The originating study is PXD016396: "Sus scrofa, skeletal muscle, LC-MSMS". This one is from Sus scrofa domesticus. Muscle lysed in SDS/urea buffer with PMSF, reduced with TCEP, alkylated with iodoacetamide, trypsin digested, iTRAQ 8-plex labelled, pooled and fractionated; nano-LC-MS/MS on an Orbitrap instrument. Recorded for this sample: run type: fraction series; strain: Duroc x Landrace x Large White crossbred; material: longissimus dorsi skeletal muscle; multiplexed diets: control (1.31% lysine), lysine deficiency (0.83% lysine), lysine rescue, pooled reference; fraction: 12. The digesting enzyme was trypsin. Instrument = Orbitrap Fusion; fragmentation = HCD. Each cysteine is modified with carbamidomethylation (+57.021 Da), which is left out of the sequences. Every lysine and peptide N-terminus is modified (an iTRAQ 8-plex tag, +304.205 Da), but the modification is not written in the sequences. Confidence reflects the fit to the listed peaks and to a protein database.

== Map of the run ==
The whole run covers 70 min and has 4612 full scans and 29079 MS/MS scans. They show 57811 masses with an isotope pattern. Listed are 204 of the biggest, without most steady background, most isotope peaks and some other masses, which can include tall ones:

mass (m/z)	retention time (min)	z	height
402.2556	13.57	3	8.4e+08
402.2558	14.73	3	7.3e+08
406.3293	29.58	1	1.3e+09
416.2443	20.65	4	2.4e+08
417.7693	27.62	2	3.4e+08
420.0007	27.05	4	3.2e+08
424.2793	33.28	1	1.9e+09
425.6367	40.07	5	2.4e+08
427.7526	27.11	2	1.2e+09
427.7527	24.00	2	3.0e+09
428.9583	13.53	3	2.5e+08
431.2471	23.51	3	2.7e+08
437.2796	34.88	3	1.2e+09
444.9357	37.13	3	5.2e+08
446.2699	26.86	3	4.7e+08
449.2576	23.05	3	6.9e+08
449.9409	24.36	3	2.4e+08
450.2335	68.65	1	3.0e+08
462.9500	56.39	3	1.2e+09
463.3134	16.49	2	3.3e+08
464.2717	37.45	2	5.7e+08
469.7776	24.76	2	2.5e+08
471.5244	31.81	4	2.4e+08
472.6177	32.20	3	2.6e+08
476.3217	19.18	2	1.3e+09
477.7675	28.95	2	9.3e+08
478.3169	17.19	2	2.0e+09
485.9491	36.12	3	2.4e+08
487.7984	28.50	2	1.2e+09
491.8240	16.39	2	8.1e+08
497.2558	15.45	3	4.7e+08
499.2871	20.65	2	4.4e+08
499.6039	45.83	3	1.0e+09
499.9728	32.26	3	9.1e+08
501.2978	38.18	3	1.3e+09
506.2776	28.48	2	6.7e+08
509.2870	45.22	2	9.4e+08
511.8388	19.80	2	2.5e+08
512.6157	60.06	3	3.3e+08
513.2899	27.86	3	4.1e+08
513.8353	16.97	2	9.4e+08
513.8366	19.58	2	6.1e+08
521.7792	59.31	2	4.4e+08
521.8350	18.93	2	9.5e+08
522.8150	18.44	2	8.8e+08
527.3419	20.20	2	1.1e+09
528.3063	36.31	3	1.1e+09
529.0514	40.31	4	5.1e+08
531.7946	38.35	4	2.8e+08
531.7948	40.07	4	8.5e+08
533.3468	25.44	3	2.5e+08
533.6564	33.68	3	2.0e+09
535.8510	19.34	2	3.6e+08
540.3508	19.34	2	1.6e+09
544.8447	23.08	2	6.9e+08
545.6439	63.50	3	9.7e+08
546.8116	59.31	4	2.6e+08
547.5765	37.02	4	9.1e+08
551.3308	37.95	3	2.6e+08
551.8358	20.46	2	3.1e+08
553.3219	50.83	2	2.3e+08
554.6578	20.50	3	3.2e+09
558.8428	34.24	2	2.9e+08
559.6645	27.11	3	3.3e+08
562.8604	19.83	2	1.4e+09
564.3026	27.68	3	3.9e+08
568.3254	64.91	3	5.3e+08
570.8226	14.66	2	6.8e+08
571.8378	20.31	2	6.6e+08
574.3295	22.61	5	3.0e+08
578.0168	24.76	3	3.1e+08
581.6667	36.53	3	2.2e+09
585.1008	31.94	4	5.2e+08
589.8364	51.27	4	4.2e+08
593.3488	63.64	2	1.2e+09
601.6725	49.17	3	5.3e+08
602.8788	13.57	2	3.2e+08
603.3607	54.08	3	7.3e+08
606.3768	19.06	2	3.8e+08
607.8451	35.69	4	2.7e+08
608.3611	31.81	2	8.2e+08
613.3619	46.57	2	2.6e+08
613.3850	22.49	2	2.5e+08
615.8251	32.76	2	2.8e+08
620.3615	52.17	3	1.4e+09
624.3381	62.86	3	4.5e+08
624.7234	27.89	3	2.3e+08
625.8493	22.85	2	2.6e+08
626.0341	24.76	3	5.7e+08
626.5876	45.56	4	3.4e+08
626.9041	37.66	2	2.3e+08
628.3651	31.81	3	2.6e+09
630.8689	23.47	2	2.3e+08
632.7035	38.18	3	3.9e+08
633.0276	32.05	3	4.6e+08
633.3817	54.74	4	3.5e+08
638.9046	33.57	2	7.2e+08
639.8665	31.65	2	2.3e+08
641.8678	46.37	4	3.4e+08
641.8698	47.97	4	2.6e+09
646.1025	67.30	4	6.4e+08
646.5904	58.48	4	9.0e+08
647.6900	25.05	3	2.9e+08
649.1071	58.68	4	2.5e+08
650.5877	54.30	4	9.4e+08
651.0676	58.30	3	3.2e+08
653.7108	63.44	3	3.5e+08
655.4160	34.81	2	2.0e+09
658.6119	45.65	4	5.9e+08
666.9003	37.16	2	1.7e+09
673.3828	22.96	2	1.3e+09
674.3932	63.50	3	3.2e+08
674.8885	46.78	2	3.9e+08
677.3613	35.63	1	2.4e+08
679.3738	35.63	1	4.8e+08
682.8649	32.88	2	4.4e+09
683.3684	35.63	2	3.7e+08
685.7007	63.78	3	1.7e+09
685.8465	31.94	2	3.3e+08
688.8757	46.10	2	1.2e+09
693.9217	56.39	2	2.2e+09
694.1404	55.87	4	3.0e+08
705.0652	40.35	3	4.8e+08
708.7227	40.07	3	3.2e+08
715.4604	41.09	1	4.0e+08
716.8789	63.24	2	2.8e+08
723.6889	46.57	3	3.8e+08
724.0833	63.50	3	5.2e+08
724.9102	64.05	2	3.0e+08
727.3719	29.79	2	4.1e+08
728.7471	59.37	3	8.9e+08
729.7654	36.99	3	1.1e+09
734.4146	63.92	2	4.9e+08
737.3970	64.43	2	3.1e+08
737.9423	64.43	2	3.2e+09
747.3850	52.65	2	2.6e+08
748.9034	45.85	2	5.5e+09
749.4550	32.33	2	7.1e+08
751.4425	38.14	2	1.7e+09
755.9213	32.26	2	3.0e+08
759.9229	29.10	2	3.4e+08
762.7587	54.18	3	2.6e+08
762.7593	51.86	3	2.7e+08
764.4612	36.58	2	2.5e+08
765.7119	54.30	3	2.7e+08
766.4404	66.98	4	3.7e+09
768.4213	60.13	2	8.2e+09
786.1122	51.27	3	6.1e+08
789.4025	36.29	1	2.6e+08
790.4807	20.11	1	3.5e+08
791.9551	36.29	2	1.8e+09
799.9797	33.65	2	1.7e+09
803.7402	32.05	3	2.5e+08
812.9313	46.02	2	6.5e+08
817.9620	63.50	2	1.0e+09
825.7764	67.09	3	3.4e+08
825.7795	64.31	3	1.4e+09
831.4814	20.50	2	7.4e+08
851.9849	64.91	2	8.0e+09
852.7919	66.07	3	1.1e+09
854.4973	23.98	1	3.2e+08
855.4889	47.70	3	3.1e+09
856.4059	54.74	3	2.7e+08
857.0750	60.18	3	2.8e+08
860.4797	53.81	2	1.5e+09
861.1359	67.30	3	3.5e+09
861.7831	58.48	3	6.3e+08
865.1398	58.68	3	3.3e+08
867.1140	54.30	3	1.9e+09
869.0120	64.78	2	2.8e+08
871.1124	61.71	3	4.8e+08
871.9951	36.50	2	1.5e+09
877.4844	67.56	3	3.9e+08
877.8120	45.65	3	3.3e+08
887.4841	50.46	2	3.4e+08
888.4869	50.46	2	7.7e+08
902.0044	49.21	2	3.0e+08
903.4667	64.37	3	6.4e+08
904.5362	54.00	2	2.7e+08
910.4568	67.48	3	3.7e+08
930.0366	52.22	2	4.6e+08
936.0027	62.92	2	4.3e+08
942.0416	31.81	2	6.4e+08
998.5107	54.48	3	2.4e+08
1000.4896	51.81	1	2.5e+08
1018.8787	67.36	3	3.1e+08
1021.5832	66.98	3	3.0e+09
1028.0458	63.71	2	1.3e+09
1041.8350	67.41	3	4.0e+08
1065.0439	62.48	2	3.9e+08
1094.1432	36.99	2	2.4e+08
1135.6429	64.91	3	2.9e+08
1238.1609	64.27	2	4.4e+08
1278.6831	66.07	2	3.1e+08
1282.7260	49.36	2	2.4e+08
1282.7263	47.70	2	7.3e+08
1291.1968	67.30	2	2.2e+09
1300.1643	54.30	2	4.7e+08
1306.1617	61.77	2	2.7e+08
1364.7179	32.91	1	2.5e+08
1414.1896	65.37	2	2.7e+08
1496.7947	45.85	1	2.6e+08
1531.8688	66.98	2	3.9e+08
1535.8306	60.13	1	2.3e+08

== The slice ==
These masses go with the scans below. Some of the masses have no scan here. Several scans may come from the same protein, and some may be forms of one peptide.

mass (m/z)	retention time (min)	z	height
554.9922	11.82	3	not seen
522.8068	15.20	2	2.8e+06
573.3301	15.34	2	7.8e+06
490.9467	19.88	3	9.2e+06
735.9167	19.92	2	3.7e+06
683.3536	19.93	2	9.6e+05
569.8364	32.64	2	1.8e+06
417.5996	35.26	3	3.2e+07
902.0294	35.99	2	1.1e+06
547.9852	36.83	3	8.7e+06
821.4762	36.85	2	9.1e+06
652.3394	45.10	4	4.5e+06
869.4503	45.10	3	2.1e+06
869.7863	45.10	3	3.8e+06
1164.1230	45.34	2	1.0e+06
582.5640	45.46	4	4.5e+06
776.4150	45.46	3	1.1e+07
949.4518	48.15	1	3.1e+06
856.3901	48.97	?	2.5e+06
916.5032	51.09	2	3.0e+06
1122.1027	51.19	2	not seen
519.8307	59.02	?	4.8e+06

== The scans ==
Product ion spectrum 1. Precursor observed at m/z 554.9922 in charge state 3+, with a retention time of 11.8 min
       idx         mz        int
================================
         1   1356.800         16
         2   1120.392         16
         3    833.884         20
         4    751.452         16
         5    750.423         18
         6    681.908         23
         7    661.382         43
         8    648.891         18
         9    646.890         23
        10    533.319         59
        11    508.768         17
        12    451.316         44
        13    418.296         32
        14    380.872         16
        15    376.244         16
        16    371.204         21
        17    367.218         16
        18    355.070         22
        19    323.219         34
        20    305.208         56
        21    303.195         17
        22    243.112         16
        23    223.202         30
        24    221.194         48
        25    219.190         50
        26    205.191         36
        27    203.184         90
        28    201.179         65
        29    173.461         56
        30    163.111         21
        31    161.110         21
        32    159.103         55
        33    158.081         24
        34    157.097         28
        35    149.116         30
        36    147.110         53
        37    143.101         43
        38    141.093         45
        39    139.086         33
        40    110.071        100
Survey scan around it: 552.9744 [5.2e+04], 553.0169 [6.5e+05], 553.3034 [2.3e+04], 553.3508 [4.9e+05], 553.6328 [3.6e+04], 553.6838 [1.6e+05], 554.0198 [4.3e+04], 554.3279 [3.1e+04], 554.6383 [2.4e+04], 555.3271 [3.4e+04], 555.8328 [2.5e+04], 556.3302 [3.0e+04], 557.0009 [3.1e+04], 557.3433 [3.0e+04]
Peaks accounted for: nothing assigned
Best candidate: not identified

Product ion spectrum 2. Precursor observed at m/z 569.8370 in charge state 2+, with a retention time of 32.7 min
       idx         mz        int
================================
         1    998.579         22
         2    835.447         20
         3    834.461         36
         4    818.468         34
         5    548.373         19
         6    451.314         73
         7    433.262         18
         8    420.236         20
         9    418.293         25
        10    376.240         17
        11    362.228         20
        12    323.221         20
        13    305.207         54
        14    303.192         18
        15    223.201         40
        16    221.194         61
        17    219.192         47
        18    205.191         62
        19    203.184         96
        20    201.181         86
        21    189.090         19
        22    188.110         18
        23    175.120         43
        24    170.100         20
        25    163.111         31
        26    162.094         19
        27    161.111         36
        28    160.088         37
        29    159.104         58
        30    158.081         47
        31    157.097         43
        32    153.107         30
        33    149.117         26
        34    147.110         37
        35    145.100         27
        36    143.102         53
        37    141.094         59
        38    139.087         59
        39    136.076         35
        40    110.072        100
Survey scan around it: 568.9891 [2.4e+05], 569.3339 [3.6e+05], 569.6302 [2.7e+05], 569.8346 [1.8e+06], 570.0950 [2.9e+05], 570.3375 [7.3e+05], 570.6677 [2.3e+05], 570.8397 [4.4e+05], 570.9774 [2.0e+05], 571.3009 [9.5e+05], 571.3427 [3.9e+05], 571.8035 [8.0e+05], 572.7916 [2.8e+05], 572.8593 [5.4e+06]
Peaks accounted for: nothing assigned
Best candidate: no reliable match

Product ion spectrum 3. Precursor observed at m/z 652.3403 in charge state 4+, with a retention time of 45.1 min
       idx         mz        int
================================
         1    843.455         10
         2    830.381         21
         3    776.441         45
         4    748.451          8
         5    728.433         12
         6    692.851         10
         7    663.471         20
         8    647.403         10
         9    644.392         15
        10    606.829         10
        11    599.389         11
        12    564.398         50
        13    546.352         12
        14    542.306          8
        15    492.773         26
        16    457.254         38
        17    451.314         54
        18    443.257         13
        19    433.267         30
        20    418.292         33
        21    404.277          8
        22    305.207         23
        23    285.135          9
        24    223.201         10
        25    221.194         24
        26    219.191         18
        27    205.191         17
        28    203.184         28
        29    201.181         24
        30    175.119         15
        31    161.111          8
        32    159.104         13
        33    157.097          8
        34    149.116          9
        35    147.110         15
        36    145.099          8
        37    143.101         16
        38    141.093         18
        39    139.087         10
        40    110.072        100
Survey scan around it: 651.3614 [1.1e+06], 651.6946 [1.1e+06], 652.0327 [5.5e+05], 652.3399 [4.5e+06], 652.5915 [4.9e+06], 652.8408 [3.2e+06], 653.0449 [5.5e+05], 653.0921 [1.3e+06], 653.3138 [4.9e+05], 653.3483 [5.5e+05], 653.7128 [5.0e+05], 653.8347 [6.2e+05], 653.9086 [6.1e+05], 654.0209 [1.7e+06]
Peaks accounted for:
110.072 imm. H
451.314 y1
564.398 y2
776.441 b4
457.254 b5++
433.267 b1
492.773 b6++
830.381 b12++
663.471 y3
546.352 b2
692.851 b10++
606.829 b8++
647.403 b3
285.135 internal FH
542.306 b7++
748.451 a4
Best candidate: QLTEHAVEGDCDFHVLK (prob. 99%)

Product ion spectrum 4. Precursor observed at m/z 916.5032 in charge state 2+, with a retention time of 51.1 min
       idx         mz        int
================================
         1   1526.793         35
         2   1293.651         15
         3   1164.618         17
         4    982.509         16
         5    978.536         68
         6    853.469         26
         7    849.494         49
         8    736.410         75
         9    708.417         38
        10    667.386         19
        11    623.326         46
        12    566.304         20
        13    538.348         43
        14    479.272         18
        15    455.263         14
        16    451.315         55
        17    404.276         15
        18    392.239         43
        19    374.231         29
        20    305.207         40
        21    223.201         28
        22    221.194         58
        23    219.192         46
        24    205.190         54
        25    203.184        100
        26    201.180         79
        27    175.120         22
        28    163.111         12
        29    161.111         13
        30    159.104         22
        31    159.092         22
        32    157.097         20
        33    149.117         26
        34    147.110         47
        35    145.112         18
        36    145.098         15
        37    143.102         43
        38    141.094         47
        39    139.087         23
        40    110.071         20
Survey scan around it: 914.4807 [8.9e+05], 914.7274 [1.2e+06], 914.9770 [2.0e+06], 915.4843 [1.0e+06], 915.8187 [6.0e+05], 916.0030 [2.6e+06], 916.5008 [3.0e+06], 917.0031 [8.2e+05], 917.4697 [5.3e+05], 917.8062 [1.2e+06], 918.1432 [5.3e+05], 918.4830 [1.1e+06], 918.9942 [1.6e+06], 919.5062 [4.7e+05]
Peaks accounted for:
736.410 b5
978.536 b7
451.315 y1
849.494 b6
623.326 b4
538.348 y2
392.239 b1
708.417 a5
853.469 y4
159.092 imm. W
566.304 b3
667.386 y3
479.272 b2
1164.618 b8
982.509 y5
1293.651 b9
Best candidate: SSSGLLEWESK picked at isotope +1 (prob. 99%)

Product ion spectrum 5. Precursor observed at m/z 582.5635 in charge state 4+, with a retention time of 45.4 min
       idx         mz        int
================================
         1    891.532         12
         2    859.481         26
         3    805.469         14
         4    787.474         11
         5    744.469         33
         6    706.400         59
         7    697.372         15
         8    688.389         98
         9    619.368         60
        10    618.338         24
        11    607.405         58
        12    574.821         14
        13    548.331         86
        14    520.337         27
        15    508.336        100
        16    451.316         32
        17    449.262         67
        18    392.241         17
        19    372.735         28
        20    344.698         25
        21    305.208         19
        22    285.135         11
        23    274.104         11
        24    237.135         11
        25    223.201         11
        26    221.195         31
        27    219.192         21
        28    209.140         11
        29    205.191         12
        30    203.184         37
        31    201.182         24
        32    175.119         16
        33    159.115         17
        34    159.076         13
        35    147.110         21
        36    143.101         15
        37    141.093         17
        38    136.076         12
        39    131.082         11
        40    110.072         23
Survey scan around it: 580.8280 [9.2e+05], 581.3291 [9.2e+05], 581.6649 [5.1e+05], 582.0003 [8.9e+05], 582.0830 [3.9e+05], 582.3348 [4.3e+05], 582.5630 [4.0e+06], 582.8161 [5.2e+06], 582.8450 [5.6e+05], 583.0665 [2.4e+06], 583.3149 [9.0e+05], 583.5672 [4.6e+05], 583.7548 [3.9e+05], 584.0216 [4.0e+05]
Peaks accounted for:
508.336 y2
688.389 b5-H2O
548.331 b3
449.262 b2
619.368 b4
706.400 b5
607.405 y3
744.469 y4
451.316 y1
372.735 y4++
520.337 a3
618.338 y9++
110.072 imm. H
392.241 b1
697.372 y11++
574.821 y8++
805.469 b6
159.076 internal AS
891.532 y5
285.135 internal FH
209.140 internal HV-CO
237.135 internal HV
274.104 internal SGE
131.082 internal AS-CO
Best candidate: SGVASVESASGEAFHVGK (prob. 99%)

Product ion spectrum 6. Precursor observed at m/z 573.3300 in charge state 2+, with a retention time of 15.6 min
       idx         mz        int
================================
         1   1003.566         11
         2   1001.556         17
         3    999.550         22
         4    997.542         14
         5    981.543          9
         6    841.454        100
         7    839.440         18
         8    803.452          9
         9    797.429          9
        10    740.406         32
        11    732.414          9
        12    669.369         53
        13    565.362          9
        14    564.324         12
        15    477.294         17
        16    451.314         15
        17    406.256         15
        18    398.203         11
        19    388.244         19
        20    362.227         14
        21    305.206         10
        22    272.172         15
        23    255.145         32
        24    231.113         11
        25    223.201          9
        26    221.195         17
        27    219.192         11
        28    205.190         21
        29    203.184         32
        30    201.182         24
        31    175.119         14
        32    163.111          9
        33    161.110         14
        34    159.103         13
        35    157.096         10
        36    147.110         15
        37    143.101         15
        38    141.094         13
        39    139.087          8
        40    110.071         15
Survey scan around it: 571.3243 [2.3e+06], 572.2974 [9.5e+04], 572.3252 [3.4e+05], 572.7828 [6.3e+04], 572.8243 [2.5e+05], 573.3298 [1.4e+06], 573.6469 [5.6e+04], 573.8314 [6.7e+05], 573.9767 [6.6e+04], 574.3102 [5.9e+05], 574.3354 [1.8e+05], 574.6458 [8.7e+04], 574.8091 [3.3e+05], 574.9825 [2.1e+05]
Peaks accounted for:
669.369 y7
255.145 y2-NH3
740.406 y8
477.294 b2
406.256 b1
272.172 y2
175.119 y1
564.324 parent-H2O++
398.203 internal PSAAA
803.452 b6
732.414 b5
Best candidate: TAPSAAAPR (prob. 99%)

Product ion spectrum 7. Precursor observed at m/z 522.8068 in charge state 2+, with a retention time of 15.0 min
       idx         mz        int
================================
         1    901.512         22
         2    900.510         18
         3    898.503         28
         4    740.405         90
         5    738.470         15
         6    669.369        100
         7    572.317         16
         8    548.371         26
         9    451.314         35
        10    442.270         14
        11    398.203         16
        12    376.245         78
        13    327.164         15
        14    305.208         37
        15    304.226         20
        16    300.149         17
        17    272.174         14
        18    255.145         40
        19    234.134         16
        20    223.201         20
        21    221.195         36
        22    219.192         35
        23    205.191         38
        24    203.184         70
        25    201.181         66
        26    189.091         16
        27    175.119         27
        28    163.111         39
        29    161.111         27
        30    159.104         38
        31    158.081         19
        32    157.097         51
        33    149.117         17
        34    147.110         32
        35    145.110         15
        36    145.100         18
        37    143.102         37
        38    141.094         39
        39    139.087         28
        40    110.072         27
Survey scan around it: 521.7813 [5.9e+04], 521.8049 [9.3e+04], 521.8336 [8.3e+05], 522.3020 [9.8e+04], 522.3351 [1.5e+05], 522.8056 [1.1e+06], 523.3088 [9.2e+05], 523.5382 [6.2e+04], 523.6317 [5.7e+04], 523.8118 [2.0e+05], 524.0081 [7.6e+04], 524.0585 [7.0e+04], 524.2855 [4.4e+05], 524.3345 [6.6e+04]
Compared with scan 6, this peptide measures about 101.05 Da lighter. Shared peaks include scan 6's y1, y2 and y7.
Peaks accounted for:
669.369 y7
255.145 y2-NH3
175.119 y1
398.203 internal PSAAA
572.317 y6
327.164 internal PSAA
272.174 y2
Best candidate: APSAAAPR (prob. 98%)

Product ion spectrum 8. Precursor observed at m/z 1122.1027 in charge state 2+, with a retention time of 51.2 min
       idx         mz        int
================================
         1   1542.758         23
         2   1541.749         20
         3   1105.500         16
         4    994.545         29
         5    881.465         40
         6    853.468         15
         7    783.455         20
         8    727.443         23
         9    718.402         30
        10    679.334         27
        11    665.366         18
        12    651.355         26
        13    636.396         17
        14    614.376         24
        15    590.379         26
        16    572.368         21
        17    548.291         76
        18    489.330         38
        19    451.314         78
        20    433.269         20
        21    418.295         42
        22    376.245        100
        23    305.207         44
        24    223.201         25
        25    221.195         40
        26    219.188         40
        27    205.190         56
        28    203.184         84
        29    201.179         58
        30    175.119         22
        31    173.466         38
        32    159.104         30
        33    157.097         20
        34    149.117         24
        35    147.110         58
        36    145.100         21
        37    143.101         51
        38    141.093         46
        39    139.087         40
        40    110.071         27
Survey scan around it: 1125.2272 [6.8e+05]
Peaks accounted for:
376.245 b1
451.314 y1
489.330 b2
110.071 imm. H
590.379 b3
727.443 b4
572.368 b3-H2O
783.455 y4
665.366 b9++
636.396 y3
Best candidate: AITHLNNNFMFGQK (prob. 99%)

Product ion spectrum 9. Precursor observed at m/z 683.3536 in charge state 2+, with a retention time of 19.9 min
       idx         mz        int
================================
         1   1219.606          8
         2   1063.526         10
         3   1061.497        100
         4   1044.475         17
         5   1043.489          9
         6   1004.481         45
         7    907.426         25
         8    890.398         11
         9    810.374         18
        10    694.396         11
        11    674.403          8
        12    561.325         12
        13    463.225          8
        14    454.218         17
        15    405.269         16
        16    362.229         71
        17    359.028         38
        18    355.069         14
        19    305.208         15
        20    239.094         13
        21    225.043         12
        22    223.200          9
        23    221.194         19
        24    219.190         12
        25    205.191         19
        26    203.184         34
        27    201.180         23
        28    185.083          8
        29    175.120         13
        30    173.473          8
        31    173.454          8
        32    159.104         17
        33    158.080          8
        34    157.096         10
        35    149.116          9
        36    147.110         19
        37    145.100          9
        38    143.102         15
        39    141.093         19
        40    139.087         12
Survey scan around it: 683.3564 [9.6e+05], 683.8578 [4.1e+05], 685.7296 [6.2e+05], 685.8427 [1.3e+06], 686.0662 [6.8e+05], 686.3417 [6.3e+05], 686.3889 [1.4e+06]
Peaks accounted for:
1004.481 y10
907.426 y9
810.374 y8
454.218 y9++
175.120 y1
890.398 y9-NH3
463.225 y5
Best candidate: GPPPSYGGSSR (prob. 99%)

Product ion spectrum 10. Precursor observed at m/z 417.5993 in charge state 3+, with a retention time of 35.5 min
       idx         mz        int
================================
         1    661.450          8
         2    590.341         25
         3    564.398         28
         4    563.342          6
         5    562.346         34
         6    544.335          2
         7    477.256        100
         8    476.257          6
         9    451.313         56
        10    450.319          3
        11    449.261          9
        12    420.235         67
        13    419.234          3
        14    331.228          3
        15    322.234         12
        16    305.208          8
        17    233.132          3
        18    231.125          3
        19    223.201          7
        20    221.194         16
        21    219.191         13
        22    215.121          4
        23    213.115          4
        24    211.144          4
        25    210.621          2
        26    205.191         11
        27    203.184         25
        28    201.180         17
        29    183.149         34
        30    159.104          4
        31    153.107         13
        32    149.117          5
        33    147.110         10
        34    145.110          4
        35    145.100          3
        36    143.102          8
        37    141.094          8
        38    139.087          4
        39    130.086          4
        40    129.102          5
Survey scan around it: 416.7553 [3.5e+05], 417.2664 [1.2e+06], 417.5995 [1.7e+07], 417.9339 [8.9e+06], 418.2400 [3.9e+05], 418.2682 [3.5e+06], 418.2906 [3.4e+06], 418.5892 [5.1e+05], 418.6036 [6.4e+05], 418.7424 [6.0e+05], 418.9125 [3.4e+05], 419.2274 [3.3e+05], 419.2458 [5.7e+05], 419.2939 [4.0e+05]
Peaks accounted for: nothing assigned
Best candidate: unassigned

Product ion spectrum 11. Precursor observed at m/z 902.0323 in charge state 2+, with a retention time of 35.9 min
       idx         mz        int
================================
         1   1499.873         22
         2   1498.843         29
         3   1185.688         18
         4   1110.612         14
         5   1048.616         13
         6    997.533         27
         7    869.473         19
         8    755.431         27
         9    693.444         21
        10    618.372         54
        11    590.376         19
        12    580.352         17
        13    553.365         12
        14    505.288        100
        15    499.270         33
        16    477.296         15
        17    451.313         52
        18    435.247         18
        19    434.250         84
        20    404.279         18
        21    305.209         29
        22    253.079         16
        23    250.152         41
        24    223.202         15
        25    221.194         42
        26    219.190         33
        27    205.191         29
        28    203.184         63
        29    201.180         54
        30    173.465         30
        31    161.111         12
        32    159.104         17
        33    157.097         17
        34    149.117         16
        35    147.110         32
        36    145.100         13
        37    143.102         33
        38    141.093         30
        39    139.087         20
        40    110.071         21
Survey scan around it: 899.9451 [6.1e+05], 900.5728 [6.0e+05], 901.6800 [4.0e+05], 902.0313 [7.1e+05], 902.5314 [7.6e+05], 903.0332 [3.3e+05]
Peaks accounted for:
505.288 b2
434.250 b1
618.372 b3
451.313 y1
499.270 b6++
305.209 tag ion
755.431 b4
997.533 b6
110.071 imm. H
693.444 y3
869.473 b5
590.376 a3
1185.688 y7
435.247 b5++
580.352 y2
477.296 a2
1110.612 b7
1048.616 y6
Best candidate: EAIHNQLLEK (prob. 99%)

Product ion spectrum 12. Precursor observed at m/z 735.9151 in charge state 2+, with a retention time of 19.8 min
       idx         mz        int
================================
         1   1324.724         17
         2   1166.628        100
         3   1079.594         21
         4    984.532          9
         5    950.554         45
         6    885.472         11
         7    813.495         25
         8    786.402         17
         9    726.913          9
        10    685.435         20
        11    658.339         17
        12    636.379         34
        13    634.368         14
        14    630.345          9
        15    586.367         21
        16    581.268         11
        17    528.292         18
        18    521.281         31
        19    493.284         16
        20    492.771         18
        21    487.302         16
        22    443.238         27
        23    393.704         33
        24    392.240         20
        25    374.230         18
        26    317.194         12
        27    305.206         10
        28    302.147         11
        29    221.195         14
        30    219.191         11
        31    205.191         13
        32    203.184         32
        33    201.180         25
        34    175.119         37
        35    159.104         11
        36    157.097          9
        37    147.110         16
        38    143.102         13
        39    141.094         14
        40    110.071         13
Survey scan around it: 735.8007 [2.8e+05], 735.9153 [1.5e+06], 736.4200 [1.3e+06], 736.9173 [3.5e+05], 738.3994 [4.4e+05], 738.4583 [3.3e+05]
Peaks accounted for:
950.554 y9
175.119 y1
521.281 b2
443.238 b5++
813.495 y8
586.367 y6
1079.594 y10
392.240 b1
685.435 y7
492.771 b6++
528.292 b7++
786.402 b4
658.339 b3
487.302 y5
493.284 a2
110.071 imm. H
317.194 y3
885.472 b5
630.345 a3
984.532 b6
726.913 parent-H2O++
Best candidate: SEHQVVAVAAR (prob. 99%)

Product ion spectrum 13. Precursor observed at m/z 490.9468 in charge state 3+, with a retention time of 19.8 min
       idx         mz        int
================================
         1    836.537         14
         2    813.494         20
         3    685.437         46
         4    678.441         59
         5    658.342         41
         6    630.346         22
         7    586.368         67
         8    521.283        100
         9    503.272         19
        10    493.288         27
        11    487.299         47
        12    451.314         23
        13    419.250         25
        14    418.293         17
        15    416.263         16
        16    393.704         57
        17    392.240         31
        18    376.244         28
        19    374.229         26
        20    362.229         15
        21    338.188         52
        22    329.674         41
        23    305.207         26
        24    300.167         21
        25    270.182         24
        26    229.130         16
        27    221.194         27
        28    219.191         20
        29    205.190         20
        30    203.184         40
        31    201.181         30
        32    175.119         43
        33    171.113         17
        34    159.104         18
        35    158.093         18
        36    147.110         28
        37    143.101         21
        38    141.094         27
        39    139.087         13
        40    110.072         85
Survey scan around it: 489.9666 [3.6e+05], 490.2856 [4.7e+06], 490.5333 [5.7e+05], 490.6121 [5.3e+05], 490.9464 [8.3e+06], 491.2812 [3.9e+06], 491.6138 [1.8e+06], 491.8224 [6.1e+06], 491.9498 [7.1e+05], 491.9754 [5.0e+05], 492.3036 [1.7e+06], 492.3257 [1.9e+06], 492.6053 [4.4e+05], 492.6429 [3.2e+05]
The same neutral mass as scan 12, at another charge and at about the same time. Shared peaks include scan 12's b1, b2, b3, y1, y5, y6, y7 and y8.
Peaks accounted for:
521.283 b2
110.072 imm. H
586.368 y6
393.704 b4++
487.299 y5
685.437 y7
175.119 y1
329.674 b3++
658.342 b3
392.240 b1
493.288 a2
270.182 internal VVA
630.346 a3
300.167 y3-NH3
813.494 y8
503.272 b2-H2O
158.093 y1-NH3
171.113 internal VA
229.130 y2-NH3
416.263 y4
Best candidate: SEHQVVAVAAR (prob. 99%)

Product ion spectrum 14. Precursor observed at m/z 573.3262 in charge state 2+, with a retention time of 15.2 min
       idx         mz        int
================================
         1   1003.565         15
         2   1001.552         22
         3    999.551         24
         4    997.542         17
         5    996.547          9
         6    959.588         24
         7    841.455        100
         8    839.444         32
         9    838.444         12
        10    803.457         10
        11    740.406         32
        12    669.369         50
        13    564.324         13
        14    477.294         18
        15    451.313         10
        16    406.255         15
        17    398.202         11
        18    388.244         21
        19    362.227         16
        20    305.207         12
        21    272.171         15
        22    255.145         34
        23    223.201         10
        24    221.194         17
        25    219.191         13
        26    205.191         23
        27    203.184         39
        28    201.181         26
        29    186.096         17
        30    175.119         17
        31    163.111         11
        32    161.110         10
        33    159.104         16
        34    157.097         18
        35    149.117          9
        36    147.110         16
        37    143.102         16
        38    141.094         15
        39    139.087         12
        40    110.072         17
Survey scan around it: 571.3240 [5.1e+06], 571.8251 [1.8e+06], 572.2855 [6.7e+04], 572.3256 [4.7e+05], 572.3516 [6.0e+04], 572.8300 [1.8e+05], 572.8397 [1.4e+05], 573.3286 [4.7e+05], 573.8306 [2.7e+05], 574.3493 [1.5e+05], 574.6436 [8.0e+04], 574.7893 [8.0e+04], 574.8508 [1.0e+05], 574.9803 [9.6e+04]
The same precursor as scan 6 and at about the same time. The peaks in common include that scan's b2, b6, y1, y2, y7 and y8.
Peaks accounted for:
669.369 y7
255.145 y2-NH3
740.406 y8
477.294 b2
175.119 y1
272.171 y2
564.324 parent-H2O++
398.202 internal PSAAA
803.457 b6
Best candidate: TAPSAAAPR (prob. 99%)

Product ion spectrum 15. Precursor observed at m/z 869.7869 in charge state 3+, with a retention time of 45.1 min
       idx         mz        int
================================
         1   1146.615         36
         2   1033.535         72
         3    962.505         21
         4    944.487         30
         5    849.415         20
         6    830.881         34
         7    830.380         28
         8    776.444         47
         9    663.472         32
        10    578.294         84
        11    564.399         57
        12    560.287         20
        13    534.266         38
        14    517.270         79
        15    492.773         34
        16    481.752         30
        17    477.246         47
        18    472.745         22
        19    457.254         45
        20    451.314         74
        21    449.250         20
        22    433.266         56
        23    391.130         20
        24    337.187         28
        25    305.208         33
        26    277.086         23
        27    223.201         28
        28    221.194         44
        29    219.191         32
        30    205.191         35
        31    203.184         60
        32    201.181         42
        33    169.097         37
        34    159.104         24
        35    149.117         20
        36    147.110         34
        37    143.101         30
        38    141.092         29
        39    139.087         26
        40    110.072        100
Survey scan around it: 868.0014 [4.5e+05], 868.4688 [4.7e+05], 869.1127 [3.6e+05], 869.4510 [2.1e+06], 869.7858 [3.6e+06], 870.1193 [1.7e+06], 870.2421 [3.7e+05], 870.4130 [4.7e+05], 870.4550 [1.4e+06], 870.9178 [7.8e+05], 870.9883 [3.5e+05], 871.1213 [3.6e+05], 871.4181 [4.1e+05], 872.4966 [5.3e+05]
Peaks accounted for:
110.072 imm. H
451.314 y1
564.399 y2
433.266 b1
776.444 b4
457.254 b5++
492.773 b6++
830.881 b12++ M+1
663.472 y3
830.380 b12++
Best candidate: QLTEHAVEGDCDFHVLK picked at isotope +1 (prob. 99%)

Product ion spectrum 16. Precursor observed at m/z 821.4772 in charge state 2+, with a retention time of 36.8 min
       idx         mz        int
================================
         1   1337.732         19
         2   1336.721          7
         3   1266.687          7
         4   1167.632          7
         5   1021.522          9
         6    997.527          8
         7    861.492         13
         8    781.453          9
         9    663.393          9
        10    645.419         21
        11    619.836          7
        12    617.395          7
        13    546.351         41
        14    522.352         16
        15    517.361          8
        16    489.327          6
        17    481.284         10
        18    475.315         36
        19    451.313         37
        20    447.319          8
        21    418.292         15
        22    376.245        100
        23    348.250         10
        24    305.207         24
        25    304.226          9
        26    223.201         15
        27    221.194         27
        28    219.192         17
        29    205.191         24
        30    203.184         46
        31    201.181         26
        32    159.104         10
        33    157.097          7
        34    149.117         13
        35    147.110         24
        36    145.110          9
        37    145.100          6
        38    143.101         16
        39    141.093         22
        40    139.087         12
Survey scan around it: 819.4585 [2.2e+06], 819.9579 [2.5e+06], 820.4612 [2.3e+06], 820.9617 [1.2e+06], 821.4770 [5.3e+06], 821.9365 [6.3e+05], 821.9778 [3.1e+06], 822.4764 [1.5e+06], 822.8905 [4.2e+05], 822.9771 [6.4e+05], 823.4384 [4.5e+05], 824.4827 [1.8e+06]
Peaks accounted for:
376.245 b1
546.351 b3
451.313 y1
475.315 b2
645.419 b4
522.352 y2
861.492 b6
348.250 a1
781.453 y4
1021.522 b7
447.319 a2
997.527 y6
1167.632 y8
1266.687 y9
Best candidate: AVAVTDCVAK (prob. 99%)

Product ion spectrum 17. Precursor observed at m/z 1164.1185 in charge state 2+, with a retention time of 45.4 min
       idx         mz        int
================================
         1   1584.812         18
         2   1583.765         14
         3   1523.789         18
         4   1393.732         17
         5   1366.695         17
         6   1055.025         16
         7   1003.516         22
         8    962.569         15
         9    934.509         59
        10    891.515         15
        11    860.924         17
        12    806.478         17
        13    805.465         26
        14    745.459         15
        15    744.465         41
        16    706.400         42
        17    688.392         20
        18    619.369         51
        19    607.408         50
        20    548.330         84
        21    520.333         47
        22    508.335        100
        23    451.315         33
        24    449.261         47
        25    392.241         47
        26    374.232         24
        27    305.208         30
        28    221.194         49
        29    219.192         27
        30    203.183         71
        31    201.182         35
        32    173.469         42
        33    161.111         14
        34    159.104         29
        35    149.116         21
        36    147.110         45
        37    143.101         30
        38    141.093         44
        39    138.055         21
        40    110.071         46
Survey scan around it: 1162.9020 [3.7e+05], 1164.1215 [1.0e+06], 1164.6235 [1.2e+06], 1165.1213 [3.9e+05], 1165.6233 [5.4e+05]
Same neutral mass as scan 5, at another charge and at about the same time. The peaks in common include that scan's b3, b4, b5, b6, y1, y2, y3 and y4.
Peaks accounted for:
508.335 y2
548.330 b3
934.509 b7
619.369 b4
607.408 y3
449.261 b2
520.333 a3
392.241 b1
110.071 imm. H
706.400 b5
744.465 y4
451.315 y1
305.208 tag ion
805.465 b6
1003.516 b8-H2O
688.392 b5-H2O
1393.732 y11
860.924 b15++
962.569 y6
1583.765 b14
Best candidate: SGVASVESASGEAFHVGK (prob. 99%)

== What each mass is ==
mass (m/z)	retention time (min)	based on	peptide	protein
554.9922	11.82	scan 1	unassigned	-
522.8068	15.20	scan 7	APSAAAPR	H1-10
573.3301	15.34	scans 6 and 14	TAPSAAAPR	H1-10
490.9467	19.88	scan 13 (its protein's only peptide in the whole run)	SEHQVVAVAAR	DHDH (rests on one peptide)
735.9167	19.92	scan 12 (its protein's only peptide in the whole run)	SEHQVVAVAAR	DHDH (rests on one peptide)
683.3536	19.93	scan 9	GPPPSYGGSSR	RBMX
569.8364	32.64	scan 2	unassigned	-
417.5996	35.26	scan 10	unassigned	-
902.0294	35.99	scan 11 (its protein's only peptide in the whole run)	EAIHNQLLEK	Prefoldin subunit 1 (A0A8D0ME84) (rests on one peptide)
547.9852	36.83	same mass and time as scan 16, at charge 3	AVAVTDCVAK	AHSG
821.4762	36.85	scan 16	AVAVTDCVAK	AHSG
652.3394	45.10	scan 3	QLTEHAVEGDCDFHVLK	AHSG
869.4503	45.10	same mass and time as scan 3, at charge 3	QLTEHAVEGDCDFHVLK	AHSG
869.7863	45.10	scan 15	QLTEHAVEGDCDFHVLK picked at isotope +1	AHSG
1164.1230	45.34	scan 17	SGVASVESASGEAFHVGK	AHSG
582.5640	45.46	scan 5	SGVASVESASGEAFHVGK	AHSG
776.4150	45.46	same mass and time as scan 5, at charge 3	SGVASVESASGEAFHVGK	AHSG
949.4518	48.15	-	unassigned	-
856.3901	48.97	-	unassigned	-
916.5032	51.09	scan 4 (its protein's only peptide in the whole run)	SSSGLLEWESK picked at isotope +1	HNRNPL (rests on one peptide)
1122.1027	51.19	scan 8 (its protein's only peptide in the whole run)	AITHLNNNFMFGQK	HNRNPL (rests on one peptide)
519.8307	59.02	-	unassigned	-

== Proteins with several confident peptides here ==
- Scans 3, 5, 15, 16 and 17: 3 peptides of Alpha-2-HS-glycoprotein (AHSG, P29700). These scans cover residues 101-117, 199-208 and 314-331 of its 362 residues.
- Scans 4 and 8: 2 peptides of Heterogeneous nuclear ribonucleoprotein L (HNRNPL, A0A4X1T2K0). These scans cover residues 469-482 and 576-586 of its 623 residues.
- Scans 6, 7 and 14: 2 peptides of H1.10 linker histone (H1-10, A0A4X1TWR8). These scans cover residues 147-155 of its 214 residues.